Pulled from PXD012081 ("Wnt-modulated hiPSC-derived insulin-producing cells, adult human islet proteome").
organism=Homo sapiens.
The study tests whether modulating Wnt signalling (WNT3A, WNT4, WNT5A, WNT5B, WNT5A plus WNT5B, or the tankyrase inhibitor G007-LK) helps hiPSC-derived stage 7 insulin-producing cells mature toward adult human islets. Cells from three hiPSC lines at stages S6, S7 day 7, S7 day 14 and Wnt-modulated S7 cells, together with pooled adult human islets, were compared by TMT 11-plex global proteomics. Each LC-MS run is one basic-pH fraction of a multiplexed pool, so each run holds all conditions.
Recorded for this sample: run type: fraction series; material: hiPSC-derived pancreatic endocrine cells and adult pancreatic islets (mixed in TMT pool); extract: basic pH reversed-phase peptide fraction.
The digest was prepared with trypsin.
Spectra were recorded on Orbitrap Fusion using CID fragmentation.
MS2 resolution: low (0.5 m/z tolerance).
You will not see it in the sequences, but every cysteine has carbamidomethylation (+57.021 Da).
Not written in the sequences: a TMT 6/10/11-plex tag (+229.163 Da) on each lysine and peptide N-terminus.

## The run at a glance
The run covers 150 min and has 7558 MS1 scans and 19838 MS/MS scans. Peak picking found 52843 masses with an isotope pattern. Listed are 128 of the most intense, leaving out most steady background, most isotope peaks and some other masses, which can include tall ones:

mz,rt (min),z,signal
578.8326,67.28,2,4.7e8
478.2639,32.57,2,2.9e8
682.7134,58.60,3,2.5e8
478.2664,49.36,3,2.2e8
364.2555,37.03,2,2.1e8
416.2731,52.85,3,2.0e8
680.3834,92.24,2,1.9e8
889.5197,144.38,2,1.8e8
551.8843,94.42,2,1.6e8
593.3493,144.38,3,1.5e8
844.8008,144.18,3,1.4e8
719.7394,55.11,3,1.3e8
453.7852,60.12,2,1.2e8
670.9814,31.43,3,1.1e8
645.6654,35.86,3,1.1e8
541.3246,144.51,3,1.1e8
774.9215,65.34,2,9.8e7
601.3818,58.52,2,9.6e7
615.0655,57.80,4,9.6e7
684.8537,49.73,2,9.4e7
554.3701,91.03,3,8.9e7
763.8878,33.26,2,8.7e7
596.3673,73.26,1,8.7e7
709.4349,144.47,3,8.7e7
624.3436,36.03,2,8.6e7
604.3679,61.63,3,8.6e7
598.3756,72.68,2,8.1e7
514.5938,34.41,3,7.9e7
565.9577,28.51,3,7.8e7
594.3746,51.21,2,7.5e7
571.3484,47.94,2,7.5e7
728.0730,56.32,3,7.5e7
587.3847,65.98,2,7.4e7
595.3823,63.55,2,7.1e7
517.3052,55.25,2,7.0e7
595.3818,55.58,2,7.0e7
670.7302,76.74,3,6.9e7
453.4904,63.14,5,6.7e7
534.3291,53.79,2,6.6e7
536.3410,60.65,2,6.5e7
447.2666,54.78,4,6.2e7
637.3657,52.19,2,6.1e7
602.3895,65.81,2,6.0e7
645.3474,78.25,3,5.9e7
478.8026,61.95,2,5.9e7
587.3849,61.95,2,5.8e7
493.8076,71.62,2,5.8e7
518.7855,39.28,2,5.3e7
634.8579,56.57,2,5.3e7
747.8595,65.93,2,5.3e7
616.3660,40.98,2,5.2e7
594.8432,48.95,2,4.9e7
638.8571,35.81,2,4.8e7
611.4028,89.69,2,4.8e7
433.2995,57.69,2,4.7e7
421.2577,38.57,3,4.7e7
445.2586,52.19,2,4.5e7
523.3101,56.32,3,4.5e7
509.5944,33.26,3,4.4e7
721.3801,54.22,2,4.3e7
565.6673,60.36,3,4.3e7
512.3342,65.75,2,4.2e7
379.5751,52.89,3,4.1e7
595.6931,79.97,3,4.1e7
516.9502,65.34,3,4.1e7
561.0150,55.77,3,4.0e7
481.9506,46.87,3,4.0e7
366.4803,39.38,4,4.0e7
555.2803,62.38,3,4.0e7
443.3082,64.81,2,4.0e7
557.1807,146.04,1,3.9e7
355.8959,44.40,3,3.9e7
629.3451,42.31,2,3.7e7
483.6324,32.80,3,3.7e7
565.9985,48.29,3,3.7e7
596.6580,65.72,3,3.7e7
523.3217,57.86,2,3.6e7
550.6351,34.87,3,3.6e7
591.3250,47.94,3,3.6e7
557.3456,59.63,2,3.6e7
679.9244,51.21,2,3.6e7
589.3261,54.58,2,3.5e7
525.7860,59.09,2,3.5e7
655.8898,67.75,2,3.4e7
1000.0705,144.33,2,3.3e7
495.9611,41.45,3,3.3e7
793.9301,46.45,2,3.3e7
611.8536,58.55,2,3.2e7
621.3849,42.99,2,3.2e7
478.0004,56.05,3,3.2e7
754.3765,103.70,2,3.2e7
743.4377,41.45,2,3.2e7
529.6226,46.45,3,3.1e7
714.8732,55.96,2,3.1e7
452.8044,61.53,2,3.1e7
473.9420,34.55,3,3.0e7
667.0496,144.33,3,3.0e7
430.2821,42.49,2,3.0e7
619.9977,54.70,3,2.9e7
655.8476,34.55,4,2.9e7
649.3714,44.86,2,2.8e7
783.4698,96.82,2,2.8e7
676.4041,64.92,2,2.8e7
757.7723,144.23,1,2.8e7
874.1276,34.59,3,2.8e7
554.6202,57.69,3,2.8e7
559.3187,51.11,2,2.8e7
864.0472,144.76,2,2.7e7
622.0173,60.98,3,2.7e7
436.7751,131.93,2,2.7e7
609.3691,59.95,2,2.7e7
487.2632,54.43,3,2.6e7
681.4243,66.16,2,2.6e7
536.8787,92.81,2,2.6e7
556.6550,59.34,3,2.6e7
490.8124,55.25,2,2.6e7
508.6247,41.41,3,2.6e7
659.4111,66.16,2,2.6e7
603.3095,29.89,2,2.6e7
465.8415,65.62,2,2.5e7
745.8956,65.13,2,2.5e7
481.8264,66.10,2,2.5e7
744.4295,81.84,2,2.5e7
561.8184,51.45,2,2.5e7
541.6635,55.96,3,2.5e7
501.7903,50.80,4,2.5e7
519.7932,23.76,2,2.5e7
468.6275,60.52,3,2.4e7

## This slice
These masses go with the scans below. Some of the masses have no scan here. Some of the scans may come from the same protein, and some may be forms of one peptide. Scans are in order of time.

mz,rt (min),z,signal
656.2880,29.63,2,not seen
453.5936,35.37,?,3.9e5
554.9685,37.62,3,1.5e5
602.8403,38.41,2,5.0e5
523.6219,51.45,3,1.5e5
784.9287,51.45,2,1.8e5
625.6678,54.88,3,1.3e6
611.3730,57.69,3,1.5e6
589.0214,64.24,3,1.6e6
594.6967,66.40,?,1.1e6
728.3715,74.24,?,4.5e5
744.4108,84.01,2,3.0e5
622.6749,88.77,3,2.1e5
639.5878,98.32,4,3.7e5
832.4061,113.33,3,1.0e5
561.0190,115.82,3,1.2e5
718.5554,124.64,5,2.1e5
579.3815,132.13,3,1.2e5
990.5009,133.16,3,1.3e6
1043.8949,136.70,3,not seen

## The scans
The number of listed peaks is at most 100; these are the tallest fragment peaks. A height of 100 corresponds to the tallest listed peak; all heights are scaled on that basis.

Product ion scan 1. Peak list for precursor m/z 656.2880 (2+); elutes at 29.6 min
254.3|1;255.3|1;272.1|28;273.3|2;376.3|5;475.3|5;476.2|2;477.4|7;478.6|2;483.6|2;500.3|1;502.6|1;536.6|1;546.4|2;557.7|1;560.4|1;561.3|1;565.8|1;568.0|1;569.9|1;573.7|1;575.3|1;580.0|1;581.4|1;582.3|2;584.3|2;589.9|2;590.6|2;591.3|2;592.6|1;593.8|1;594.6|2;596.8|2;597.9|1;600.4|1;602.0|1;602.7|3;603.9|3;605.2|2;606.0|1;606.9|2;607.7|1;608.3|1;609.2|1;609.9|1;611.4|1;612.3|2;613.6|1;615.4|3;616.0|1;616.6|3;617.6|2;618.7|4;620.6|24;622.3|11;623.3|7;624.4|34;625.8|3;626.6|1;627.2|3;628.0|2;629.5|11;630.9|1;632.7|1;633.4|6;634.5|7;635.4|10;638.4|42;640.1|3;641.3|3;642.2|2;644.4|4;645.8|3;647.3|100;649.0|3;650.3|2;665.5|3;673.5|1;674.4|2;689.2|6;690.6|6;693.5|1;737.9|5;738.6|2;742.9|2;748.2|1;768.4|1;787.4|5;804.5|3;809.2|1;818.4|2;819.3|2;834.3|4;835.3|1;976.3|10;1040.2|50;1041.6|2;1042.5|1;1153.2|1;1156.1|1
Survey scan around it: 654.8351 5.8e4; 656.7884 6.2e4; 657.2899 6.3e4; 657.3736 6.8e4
Leading candidate: unassigned

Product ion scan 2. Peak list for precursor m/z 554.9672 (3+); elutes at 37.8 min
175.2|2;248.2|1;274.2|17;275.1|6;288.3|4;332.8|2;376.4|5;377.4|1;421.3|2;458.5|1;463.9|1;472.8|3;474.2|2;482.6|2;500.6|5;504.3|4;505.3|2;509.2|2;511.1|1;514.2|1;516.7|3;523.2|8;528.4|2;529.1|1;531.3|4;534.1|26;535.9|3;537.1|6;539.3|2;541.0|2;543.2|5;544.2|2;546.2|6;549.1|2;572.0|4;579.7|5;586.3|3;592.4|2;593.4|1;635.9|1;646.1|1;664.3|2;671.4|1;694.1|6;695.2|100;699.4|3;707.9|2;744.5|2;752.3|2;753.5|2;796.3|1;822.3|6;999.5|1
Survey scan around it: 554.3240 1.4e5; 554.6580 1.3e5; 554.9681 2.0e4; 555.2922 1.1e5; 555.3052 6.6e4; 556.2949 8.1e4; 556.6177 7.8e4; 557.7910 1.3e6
Leading candidate: QEVIGNECQK
Conf.: good
From: Chromodomain-helicase-DNA-binding protein 9 (CHD9, Q3L8U1)
Fragment annotation:
y1	376.4
y2	504.3
y3	664.3
y3(2+)	332.8
b3	586.3
b4	699.4
b7	999.5
y1 isotope	377.4
y2 isotope	505.3

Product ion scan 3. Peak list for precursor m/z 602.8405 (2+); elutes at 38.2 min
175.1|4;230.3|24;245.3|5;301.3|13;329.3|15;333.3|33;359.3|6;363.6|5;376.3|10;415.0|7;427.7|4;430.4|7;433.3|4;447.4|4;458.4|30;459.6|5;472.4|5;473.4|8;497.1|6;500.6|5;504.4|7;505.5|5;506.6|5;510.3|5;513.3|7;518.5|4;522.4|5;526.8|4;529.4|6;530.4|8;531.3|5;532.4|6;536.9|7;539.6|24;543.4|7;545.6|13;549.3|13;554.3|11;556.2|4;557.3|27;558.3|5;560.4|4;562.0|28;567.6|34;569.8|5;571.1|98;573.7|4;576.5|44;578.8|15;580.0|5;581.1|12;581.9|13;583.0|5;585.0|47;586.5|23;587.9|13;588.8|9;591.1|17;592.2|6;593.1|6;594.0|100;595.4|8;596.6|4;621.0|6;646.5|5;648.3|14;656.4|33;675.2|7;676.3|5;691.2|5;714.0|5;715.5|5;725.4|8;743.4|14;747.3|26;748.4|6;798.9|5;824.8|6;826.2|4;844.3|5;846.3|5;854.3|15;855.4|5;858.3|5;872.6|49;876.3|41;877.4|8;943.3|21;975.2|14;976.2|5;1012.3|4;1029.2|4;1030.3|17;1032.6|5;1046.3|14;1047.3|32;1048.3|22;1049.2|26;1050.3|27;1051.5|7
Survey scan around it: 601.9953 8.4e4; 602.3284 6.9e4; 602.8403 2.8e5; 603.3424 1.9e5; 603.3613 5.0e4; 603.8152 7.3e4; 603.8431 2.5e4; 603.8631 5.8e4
Leading candidate: VEVVSEASR
Conf.: firm
From: Oxysterol-binding protein-related protein 1 (OSBPL1A, Q9BXW6)
Fragment annotation:
y1	175.1
y3	333.3
y5	549.3
y6	648.3
y7	747.3
y8	876.3
b1	329.3
b2	458.4
b3	557.3
b4	656.4
b5	743.4
b6	872.6
b7	943.3
y8-H2O	858.3
b5-H2O	725.4
a1	301.3
a3	529.4
precursor-H2O(2+)	594.0
b3 isotope	558.3
y7 isotope	748.4
y8 isotope	877.4

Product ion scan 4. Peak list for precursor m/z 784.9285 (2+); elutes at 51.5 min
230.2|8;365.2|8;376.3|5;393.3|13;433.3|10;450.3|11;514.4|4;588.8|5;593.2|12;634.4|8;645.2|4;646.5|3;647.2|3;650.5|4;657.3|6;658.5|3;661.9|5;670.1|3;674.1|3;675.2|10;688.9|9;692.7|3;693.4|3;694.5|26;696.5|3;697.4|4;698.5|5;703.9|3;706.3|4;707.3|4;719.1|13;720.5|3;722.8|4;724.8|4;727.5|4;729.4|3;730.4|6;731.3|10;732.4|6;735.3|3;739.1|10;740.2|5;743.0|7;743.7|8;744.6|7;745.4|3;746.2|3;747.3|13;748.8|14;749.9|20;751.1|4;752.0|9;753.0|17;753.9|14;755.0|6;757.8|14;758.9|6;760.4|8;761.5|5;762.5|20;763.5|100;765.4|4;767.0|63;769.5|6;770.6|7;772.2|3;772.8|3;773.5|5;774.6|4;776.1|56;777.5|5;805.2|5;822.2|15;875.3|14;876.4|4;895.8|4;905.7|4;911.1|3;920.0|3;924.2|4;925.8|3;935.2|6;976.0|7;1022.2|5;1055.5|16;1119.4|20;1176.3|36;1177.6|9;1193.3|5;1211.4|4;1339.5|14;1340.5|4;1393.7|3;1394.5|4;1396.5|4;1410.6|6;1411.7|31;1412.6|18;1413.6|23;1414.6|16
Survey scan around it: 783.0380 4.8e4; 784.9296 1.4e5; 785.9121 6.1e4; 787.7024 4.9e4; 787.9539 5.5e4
Leading candidate: YGPSLQTCGK
Conf.: firm
From: Adhesion G-protein coupled receptor G7 (ADGRG7, Q96K78)
Fragment annotation:
y1	376.3
y2	433.3
y3	593.2
y4	694.5
y5	822.2
y6	935.2
y8	1119.4
y9	1176.3
b1	393.3
b2	450.3
b5	747.3
b6	875.3
y5-NH3	805.2
b5-H2O	729.4
a1	365.2
precursor-H2O(2+)	776.1
b6 isotope	876.4

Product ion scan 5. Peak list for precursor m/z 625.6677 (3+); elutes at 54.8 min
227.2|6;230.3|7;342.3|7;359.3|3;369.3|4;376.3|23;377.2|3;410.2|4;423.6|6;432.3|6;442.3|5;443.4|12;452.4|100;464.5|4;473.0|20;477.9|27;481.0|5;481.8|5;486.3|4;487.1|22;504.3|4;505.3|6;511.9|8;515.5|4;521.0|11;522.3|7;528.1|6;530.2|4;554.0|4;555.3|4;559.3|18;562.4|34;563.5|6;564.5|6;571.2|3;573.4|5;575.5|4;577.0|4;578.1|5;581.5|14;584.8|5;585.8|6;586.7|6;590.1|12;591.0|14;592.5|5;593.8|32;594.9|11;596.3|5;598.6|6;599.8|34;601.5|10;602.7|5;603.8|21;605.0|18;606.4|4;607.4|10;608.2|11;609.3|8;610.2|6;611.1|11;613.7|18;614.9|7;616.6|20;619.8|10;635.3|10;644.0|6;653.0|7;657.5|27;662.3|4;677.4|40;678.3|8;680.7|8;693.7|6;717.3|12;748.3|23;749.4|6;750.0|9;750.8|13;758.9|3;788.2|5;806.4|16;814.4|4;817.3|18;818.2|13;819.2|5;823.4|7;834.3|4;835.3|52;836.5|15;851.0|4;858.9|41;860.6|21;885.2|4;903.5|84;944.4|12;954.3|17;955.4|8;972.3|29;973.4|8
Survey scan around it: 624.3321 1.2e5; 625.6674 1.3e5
Leading candidate: EYILSHPEDGEK
Conf.: firm
From: Dedicator of cytokinesis protein 4 (DOCK4, Q8N1I0)
Fragment annotation:
y1	376.3
y2	505.3
y3	562.4
y4	677.4
y5	806.4
y6	903.5
y6(2+)	452.4
y7(2+)	521.0
y11(2+)	758.9
b2	522.3
b3	635.3
b4	748.3
b5	835.3
b8(2+)	599.8
b9(2+)	657.5
b6-H2O(2+)	477.9
b8-H2O(2+)	591.0
a3	607.4
precursor-H2O(3+)	619.8
y1 isotope	377.2
y3 isotope	563.5
y4 isotope	678.3
b4 isotope	749.4
b5 isotope	836.5

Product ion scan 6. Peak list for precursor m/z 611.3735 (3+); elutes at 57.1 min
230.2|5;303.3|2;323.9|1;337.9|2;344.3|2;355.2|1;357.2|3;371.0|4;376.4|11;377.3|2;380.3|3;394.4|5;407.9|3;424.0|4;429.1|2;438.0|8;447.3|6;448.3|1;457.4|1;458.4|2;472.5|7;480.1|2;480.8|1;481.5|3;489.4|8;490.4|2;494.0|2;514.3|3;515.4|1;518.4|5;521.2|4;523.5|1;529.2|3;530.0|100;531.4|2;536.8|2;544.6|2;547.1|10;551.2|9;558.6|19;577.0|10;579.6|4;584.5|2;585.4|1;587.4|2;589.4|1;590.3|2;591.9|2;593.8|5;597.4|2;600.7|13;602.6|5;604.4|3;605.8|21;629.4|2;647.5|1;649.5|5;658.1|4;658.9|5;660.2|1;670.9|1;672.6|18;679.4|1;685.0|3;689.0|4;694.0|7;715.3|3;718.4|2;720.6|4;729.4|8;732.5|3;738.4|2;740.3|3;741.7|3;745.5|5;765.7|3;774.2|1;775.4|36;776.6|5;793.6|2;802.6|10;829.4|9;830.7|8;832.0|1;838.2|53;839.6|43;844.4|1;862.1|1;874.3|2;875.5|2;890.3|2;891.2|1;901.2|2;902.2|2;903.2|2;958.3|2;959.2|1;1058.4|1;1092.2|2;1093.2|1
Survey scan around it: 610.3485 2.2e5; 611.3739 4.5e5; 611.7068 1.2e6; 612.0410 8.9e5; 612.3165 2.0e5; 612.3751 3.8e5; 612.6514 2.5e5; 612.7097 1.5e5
Leading candidate: KSLSPEQDIK
Conf.: good
From: Acyl-coenzyme A thioesterase 9, mitochondrial (ACOT9, Q9Y305)
Fragment annotation:
y1	376.4
y2	489.4
y3	604.4
y4	732.5
b6(2+)	551.2
b8(2+)	672.6
b9(2+)	729.4
y1 isotope	377.3
y2 isotope	490.4

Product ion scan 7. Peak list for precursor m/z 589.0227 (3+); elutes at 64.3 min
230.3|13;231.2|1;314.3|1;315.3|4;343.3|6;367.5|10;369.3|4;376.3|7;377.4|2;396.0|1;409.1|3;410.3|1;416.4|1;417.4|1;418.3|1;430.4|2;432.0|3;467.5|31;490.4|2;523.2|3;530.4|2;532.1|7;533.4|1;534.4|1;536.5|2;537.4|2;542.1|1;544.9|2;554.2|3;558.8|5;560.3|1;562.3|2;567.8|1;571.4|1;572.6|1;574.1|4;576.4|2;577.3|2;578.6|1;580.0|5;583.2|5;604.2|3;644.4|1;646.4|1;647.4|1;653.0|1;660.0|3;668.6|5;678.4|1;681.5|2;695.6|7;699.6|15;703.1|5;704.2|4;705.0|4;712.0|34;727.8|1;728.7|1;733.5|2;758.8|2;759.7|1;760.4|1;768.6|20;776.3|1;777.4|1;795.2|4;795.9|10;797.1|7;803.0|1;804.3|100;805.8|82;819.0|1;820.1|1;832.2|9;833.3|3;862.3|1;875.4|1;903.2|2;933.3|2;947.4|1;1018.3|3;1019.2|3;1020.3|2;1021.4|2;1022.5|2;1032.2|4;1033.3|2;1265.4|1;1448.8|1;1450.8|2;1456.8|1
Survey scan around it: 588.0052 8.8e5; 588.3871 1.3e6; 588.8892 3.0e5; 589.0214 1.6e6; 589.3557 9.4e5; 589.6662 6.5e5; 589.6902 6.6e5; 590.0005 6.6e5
Leading candidate: ISCLEAEKK
Conf.: firm
From: Exocyst complex component 1 (EXOC1, Q9NV70)
Fragment annotation:
y1	376.3
y2	733.5
y2(2+)	367.5
y3(2+)	432.0
y4(2+)	467.5
y5(2+)	532.1
y7(2+)	668.6
y8(2+)	712.0
b2	430.4
b5	832.2
b8(2+)	695.6
a3	562.3
precursor-H2O(3+)	583.2
y1 isotope	377.4
b5 isotope	833.3

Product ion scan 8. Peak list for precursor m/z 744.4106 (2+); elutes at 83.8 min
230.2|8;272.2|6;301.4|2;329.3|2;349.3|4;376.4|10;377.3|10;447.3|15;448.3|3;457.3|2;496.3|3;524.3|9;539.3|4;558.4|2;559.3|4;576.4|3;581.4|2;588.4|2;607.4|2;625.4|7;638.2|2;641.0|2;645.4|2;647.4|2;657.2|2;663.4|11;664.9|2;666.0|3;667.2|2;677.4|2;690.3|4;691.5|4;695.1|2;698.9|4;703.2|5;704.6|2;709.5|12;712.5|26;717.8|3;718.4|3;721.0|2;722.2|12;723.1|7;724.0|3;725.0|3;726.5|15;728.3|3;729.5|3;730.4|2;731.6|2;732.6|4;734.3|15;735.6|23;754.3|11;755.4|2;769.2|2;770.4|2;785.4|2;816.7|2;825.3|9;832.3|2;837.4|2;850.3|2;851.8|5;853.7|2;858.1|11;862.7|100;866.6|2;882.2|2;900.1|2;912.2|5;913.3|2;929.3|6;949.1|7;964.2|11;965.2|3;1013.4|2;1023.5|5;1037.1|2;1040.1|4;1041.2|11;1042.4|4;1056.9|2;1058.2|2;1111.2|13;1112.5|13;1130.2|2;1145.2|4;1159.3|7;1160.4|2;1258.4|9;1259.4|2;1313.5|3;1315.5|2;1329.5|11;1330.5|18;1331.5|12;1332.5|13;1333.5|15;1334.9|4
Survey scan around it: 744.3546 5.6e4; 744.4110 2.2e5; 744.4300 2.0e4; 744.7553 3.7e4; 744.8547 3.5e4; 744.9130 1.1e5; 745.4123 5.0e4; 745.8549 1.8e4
Leading candidate: FFTEASEAK
Conf.: firm
From: Cotranscriptional regulator ARB2A (ARB2A, Q8WUF8)
Fragment annotation:
y1	376.4
y2	447.3
y3	576.4
y4	663.4
y5	734.3
y7	964.2
b2	524.3
b3	625.4
b4	754.3
b5	825.3
b7	1041.2
b8	1112.5
y3-H2O	558.4
y3-NH3	559.3
y4-H2O	645.4
b3-H2O	607.4
b7-H2O	1023.5
a1	349.3
a2	496.3
precursor-H2O(2+)	735.6
y2 isotope	448.3
b4 isotope	755.4
y7 isotope	965.2
b7 isotope	1042.4

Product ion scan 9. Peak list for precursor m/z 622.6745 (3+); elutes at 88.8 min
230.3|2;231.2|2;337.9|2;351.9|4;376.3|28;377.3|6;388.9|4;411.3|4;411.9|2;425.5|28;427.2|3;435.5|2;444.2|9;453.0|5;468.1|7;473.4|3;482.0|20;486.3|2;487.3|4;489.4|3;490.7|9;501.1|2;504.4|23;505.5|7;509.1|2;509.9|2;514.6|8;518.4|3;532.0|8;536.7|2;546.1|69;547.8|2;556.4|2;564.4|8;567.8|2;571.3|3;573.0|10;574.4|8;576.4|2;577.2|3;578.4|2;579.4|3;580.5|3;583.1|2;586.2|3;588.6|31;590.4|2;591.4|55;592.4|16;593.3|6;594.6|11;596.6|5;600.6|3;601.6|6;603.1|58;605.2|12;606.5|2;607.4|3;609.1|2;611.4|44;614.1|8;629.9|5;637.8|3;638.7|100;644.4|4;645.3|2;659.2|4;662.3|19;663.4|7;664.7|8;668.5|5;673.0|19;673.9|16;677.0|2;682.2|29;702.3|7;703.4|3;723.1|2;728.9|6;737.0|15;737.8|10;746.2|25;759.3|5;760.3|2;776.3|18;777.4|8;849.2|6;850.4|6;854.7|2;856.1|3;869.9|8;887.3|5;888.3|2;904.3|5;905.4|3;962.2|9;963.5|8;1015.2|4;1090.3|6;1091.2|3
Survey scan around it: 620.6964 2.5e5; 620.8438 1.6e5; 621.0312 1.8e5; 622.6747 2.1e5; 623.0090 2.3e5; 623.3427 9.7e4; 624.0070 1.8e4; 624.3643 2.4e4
Leading candidate: FHGMFLQNASQK
Conf.: firm
From: TAF5-like RNA polymerase II p300/CBP-associated factor-associated factor 65 kDa subunit 5L (TAF5L, O75529)
Fragment annotation:
y1	376.3
y2	504.4
y3	591.4
y4	662.3
y5	776.3
b3	571.3
b4	702.3
b5(2+)	425.5
b6(2+)	482.0
b7(2+)	546.1
b8(2+)	603.1
b9(2+)	638.7
b10(2+)	682.2
b11(2+)	746.2
y4-H2O	644.4
b10-H2O(2+)	673.0
y2 isotope	505.5
y3 isotope	592.4
y4-H2O isotope	645.3
y4 isotope	663.4
b4 isotope	703.4
y5 isotope	777.4

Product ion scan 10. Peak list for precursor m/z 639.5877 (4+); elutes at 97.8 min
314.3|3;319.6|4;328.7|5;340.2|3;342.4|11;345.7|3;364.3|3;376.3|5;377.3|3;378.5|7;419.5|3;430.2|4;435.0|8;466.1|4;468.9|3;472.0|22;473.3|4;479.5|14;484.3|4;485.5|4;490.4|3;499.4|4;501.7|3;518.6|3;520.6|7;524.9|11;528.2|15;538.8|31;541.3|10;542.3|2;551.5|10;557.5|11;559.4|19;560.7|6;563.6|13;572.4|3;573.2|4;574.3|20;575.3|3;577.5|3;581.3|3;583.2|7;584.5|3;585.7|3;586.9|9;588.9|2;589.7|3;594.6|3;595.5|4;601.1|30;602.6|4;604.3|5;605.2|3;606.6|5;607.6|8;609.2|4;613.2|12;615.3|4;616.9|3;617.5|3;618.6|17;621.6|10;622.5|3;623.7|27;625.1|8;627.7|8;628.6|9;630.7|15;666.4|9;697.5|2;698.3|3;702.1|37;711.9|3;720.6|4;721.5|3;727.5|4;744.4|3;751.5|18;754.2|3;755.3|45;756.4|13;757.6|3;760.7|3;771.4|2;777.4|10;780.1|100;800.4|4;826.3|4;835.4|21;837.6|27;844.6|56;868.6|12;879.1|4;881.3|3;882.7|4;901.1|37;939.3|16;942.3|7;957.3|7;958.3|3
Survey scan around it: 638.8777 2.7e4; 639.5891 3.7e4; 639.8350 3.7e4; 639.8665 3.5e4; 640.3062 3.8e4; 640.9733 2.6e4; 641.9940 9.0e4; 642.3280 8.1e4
Leading candidate: QGGSPVIEGVDDAKEMAHTR
Conf.: firm
From: Unconventional myosin-Va (MYO5A, Q9Y4I1)
Fragment annotation:
y4	484.3
y5	615.3
y6	744.4
y7(2+)	551.5
y8(2+)	586.9
y10(2+)	702.1
y11(2+)	751.5
y12(2+)	780.1
y13(2+)	844.6
y13(3+)	563.6
y14(2+)	901.1
y14(3+)	601.1
b4	559.4
b6	755.3
b7	868.6
b4-H2O	541.3
b6 isotope	756.4

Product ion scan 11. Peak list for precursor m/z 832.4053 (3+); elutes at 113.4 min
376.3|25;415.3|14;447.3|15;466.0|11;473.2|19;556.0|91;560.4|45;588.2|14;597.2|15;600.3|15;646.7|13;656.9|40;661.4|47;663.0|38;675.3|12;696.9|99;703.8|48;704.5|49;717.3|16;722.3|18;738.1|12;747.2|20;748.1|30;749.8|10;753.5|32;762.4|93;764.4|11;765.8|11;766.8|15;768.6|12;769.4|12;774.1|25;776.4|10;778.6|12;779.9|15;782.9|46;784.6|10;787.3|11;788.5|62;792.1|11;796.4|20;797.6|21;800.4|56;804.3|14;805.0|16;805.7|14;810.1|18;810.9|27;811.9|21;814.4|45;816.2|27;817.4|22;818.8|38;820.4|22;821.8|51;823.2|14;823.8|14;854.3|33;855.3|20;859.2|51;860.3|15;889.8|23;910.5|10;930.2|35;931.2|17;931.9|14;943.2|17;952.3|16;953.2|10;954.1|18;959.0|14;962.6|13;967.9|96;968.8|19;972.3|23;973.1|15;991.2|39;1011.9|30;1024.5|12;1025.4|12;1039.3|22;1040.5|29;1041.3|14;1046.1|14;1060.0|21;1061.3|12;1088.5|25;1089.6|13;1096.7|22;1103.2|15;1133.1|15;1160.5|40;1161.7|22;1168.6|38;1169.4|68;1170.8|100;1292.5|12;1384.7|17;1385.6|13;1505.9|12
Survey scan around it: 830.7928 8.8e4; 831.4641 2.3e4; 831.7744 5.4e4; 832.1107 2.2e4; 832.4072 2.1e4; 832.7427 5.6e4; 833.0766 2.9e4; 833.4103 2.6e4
Leading candidate: ADRDESSPYAAMLAAQ[Deamidated]DVAQR
Conf.: good
From: Small ribosomal subunit protein uS11 (RPS14, P62263)
Fragment annotation:
y4	473.2
y6	717.3
y7	788.5
y8	859.2
y14(2+)	753.5
y19(2+)	1040.5
b10(2+)	661.4
b11(2+)	696.9
b12(2+)	762.4
b13(2+)	818.8
b14(2+)	854.3
b17(2+)	1011.9
y5 or y11(2+)	588.2
y18(2+) or a7	962.6
y8 isotope	860.3

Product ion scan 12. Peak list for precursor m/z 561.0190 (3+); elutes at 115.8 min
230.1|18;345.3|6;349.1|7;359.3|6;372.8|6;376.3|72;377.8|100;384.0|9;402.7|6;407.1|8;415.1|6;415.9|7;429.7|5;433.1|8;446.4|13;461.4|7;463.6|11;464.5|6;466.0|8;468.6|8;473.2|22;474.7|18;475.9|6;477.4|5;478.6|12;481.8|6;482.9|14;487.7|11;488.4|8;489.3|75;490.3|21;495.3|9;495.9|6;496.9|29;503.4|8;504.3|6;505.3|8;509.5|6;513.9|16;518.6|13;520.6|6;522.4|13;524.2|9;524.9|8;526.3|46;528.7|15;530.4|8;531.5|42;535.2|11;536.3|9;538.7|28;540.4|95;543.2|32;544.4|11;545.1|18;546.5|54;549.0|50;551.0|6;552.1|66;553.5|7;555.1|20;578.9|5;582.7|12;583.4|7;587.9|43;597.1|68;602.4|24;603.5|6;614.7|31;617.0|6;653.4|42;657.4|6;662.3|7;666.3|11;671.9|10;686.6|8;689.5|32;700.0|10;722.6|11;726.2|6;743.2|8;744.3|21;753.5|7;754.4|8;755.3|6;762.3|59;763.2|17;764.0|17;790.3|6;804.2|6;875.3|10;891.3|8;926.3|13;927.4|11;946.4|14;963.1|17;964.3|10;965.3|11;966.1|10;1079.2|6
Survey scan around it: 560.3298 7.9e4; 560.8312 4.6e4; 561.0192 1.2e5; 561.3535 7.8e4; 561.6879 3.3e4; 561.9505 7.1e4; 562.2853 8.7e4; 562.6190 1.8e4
Leading candidate: RIAFSSTSLLK
Conf.: firm
From: Acyl-coenzyme A thioesterase 9, mitochondrial (ACOT9, Q9Y305)
Fragment annotation:
y1	376.3
y2	489.3
y3	602.4
y4	689.5
y4(2+)	345.3
y7(2+)	482.9
b5(2+)	402.7
b6(2+)	446.4
b7(2+)	496.9
b8(2+)	540.4
b9(2+)	597.1
b10(2+)	653.4
b8-H2O(2+)	531.5
b9-H2O(2+)	587.9
precursor-H2O(3+)	555.1
y2 isotope	490.3
y3 isotope	603.5

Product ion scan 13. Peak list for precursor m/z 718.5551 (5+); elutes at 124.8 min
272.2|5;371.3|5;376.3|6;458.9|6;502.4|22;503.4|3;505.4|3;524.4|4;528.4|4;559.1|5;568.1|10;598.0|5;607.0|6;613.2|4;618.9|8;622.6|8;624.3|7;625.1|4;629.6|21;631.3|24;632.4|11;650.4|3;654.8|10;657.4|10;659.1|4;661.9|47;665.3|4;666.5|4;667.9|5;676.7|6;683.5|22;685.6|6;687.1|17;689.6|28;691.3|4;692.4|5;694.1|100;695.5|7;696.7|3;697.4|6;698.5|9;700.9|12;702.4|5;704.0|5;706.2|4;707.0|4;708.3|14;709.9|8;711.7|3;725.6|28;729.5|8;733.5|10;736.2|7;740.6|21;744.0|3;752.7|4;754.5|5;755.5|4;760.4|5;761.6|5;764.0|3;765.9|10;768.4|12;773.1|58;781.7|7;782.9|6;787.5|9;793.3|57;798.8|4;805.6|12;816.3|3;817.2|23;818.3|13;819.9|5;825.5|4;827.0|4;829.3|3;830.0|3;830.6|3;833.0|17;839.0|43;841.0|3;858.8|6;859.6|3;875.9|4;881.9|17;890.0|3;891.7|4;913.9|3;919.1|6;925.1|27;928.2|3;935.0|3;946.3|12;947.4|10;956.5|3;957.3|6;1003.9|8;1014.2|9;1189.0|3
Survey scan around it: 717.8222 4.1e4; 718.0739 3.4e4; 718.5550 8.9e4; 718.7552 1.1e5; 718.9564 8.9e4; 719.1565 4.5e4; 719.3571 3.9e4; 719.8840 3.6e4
Leading candidate: AKEEMSLSDLNSQDRVDHEEWEMVPR
Conf.: firm
From: Starch-binding domain-containing protein 1 (STBD1, O95210)
Fragment annotation:
y2	272.2
y3	371.3
y4	502.4
y5	631.3
y6	817.2
y7	946.3
y16(2+)	1014.2
b3	787.5
b6(2+)	568.1
b9(2+)	725.6
b14(2+)	1003.9
b17(3+)	793.3
b19(3+)	881.9
b10-H2O(2+)	773.1
b11(2+) or b18(3+)	839.0
y4 isotope	503.4
y5 isotope	632.4
y6 isotope	818.3

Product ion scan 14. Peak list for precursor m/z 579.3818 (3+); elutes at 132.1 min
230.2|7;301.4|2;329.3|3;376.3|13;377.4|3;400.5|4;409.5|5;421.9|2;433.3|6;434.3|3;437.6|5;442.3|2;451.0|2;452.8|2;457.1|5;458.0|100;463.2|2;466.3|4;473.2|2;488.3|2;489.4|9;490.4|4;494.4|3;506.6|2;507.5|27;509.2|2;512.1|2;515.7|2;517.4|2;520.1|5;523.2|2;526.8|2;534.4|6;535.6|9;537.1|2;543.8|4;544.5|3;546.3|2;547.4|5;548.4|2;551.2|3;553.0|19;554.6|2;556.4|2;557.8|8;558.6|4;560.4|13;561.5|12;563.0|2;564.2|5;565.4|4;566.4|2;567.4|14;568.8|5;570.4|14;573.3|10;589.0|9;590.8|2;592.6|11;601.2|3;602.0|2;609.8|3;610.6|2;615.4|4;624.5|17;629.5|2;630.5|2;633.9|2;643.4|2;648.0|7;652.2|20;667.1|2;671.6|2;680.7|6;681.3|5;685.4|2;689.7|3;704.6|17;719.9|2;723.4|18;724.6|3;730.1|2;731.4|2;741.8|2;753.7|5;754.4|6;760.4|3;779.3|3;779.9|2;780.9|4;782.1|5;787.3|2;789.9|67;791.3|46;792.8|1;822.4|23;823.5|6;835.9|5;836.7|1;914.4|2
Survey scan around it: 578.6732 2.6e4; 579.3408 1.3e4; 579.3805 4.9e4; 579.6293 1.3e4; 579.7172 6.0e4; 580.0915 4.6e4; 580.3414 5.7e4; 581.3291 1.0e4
Leading candidate: VLKDVYALK
Conf.: firm
From: Ribosome production factor 2 homolog (RPF2, Q9H7B2)
Fragment annotation:
y1	376.3
y2	489.4
y3	560.4
y4	723.4
y5	822.4
y8(2+)	704.6
b1	329.3
b2	442.3
b4(2+)	458.0
b5(2+)	507.5
b6(2+)	589.0
b7(2+)	624.5
y1 isotope	377.4
y2 isotope	490.4
y4 isotope	724.6
y5 isotope	823.5

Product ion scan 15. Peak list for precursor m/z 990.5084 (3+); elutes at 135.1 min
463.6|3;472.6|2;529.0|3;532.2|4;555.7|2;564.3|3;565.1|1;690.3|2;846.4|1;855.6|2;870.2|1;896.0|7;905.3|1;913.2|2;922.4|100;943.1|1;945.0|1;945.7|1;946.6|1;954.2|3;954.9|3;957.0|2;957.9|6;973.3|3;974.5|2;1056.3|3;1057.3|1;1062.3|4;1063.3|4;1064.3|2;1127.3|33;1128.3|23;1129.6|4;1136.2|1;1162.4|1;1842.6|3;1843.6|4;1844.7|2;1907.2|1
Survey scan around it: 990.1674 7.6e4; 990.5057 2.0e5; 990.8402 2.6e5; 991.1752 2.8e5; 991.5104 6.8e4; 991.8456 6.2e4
Leading candidate: DASPANTGLAPPPTADQYPSVVLSTDR
Conf.: tentative
From: Probable E3 ubiquitin-protein ligase HECTD4 (HECTD4, Q9Y4D8), if the peptide is right
Fragment annotation:
y9	973.3
y17	1842.6
y17(2+)	922.4
y18(2+)	957.9
b9	1056.3
b10	1127.3
b10(2+)	564.3
y9 isotope	974.5
b9 isotope	1057.3
b10 isotope	1128.3
y17 isotope	1843.6

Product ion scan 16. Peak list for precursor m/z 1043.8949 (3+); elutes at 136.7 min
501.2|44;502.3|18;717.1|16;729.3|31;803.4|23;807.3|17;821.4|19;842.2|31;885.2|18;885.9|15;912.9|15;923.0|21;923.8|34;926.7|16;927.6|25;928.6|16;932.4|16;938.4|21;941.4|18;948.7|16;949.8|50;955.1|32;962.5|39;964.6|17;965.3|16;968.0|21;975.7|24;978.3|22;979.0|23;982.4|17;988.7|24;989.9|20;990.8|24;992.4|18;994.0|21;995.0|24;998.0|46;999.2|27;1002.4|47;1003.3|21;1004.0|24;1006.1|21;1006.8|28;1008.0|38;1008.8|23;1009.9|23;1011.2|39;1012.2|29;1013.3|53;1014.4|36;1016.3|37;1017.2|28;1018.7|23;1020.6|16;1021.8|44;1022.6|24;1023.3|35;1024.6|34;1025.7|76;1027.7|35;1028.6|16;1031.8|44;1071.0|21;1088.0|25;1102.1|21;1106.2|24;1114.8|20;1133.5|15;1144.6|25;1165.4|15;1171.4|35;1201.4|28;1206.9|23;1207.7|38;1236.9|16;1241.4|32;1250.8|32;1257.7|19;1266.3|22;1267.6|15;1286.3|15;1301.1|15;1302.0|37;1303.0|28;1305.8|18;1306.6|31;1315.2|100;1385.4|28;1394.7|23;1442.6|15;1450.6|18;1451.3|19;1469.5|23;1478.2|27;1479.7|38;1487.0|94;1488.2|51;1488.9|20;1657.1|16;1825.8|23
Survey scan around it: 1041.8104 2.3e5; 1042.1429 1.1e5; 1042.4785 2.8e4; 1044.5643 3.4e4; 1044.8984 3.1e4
Leading candidate: LQEEILLSEKQEENSLASEPQTR
Conf.: firm
From: Chromatin remodeling regulator CECR2 (CECR2, Q9BXF3)
Fragment annotation:
y4	501.2
y14(2+)	923.8
y16(2+)	1031.8
y17(2+)	1088.0
y18(2+)	1144.6
y19(2+)	1201.4
y22(2+)	1394.7
b4	729.3
b10(2+)	821.4
b11(2+)	885.9
b12(2+)	949.8
b16(2+)	1171.4
b17(2+)	1207.7
b18(2+)	1250.8
b19(2+)	1315.2
b22(2+)	1478.2
b15-H2O(2+)	1106.2
y4 isotope	502.3

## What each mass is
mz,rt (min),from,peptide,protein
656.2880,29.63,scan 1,unknown,-
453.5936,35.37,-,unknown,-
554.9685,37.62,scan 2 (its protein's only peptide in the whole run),QEVIGNECQK,CHD9 (rests on one peptide)
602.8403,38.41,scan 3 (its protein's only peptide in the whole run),VEVVSEASR,OSBPL1A (rests on one peptide)
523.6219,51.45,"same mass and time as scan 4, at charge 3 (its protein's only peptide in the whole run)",YGPSLQTCGK,ADGRG7 (rests on one peptide)
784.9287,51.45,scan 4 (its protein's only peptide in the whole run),YGPSLQTCGK,ADGRG7 (rests on one peptide)
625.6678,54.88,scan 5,EYILSHPEDGEK,DOCK4
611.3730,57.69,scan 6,KSLSPEQDIK,ACOT9
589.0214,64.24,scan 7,ISCLEAEKK,EXOC1
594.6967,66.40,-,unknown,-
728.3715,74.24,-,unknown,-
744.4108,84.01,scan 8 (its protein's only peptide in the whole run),FFTEASEAK,ARB2A (rests on one peptide)
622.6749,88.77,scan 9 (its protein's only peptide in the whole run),FHGMFLQNASQK,TAF5L (rests on one peptide)
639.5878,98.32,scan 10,QGGSPVIEGVDDAKEMAHTR,MYO5A
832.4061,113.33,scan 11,ADRDESSPYAAMLAAQ[Deamidated]DVAQR,RPS14
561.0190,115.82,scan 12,RIAFSSTSLLK,ACOT9
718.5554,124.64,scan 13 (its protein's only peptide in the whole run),AKEEMSLSDLNSQDRVDHEEWEMVPR,STBD1 (rests on one peptide)
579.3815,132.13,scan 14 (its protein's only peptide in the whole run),VLKDVYALK,RPF2 (rests on one peptide)
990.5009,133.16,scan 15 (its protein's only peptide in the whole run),DASPANTGLAPPPTADQYPSVVLSTDR (uncertain),"HECTD4, if the peptide is right (rests on one peptide)"
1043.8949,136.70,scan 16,LQEEILLSEKQEENSLASEPQTR,CECR2

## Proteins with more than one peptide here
- Scans 6 and 12: 2 peptides of Acyl-coenzyme A thioesterase 9, mitochondrial (ACOT9, Q9Y305). These scans cover residues 157-166 and 240-250 of its 439 residues.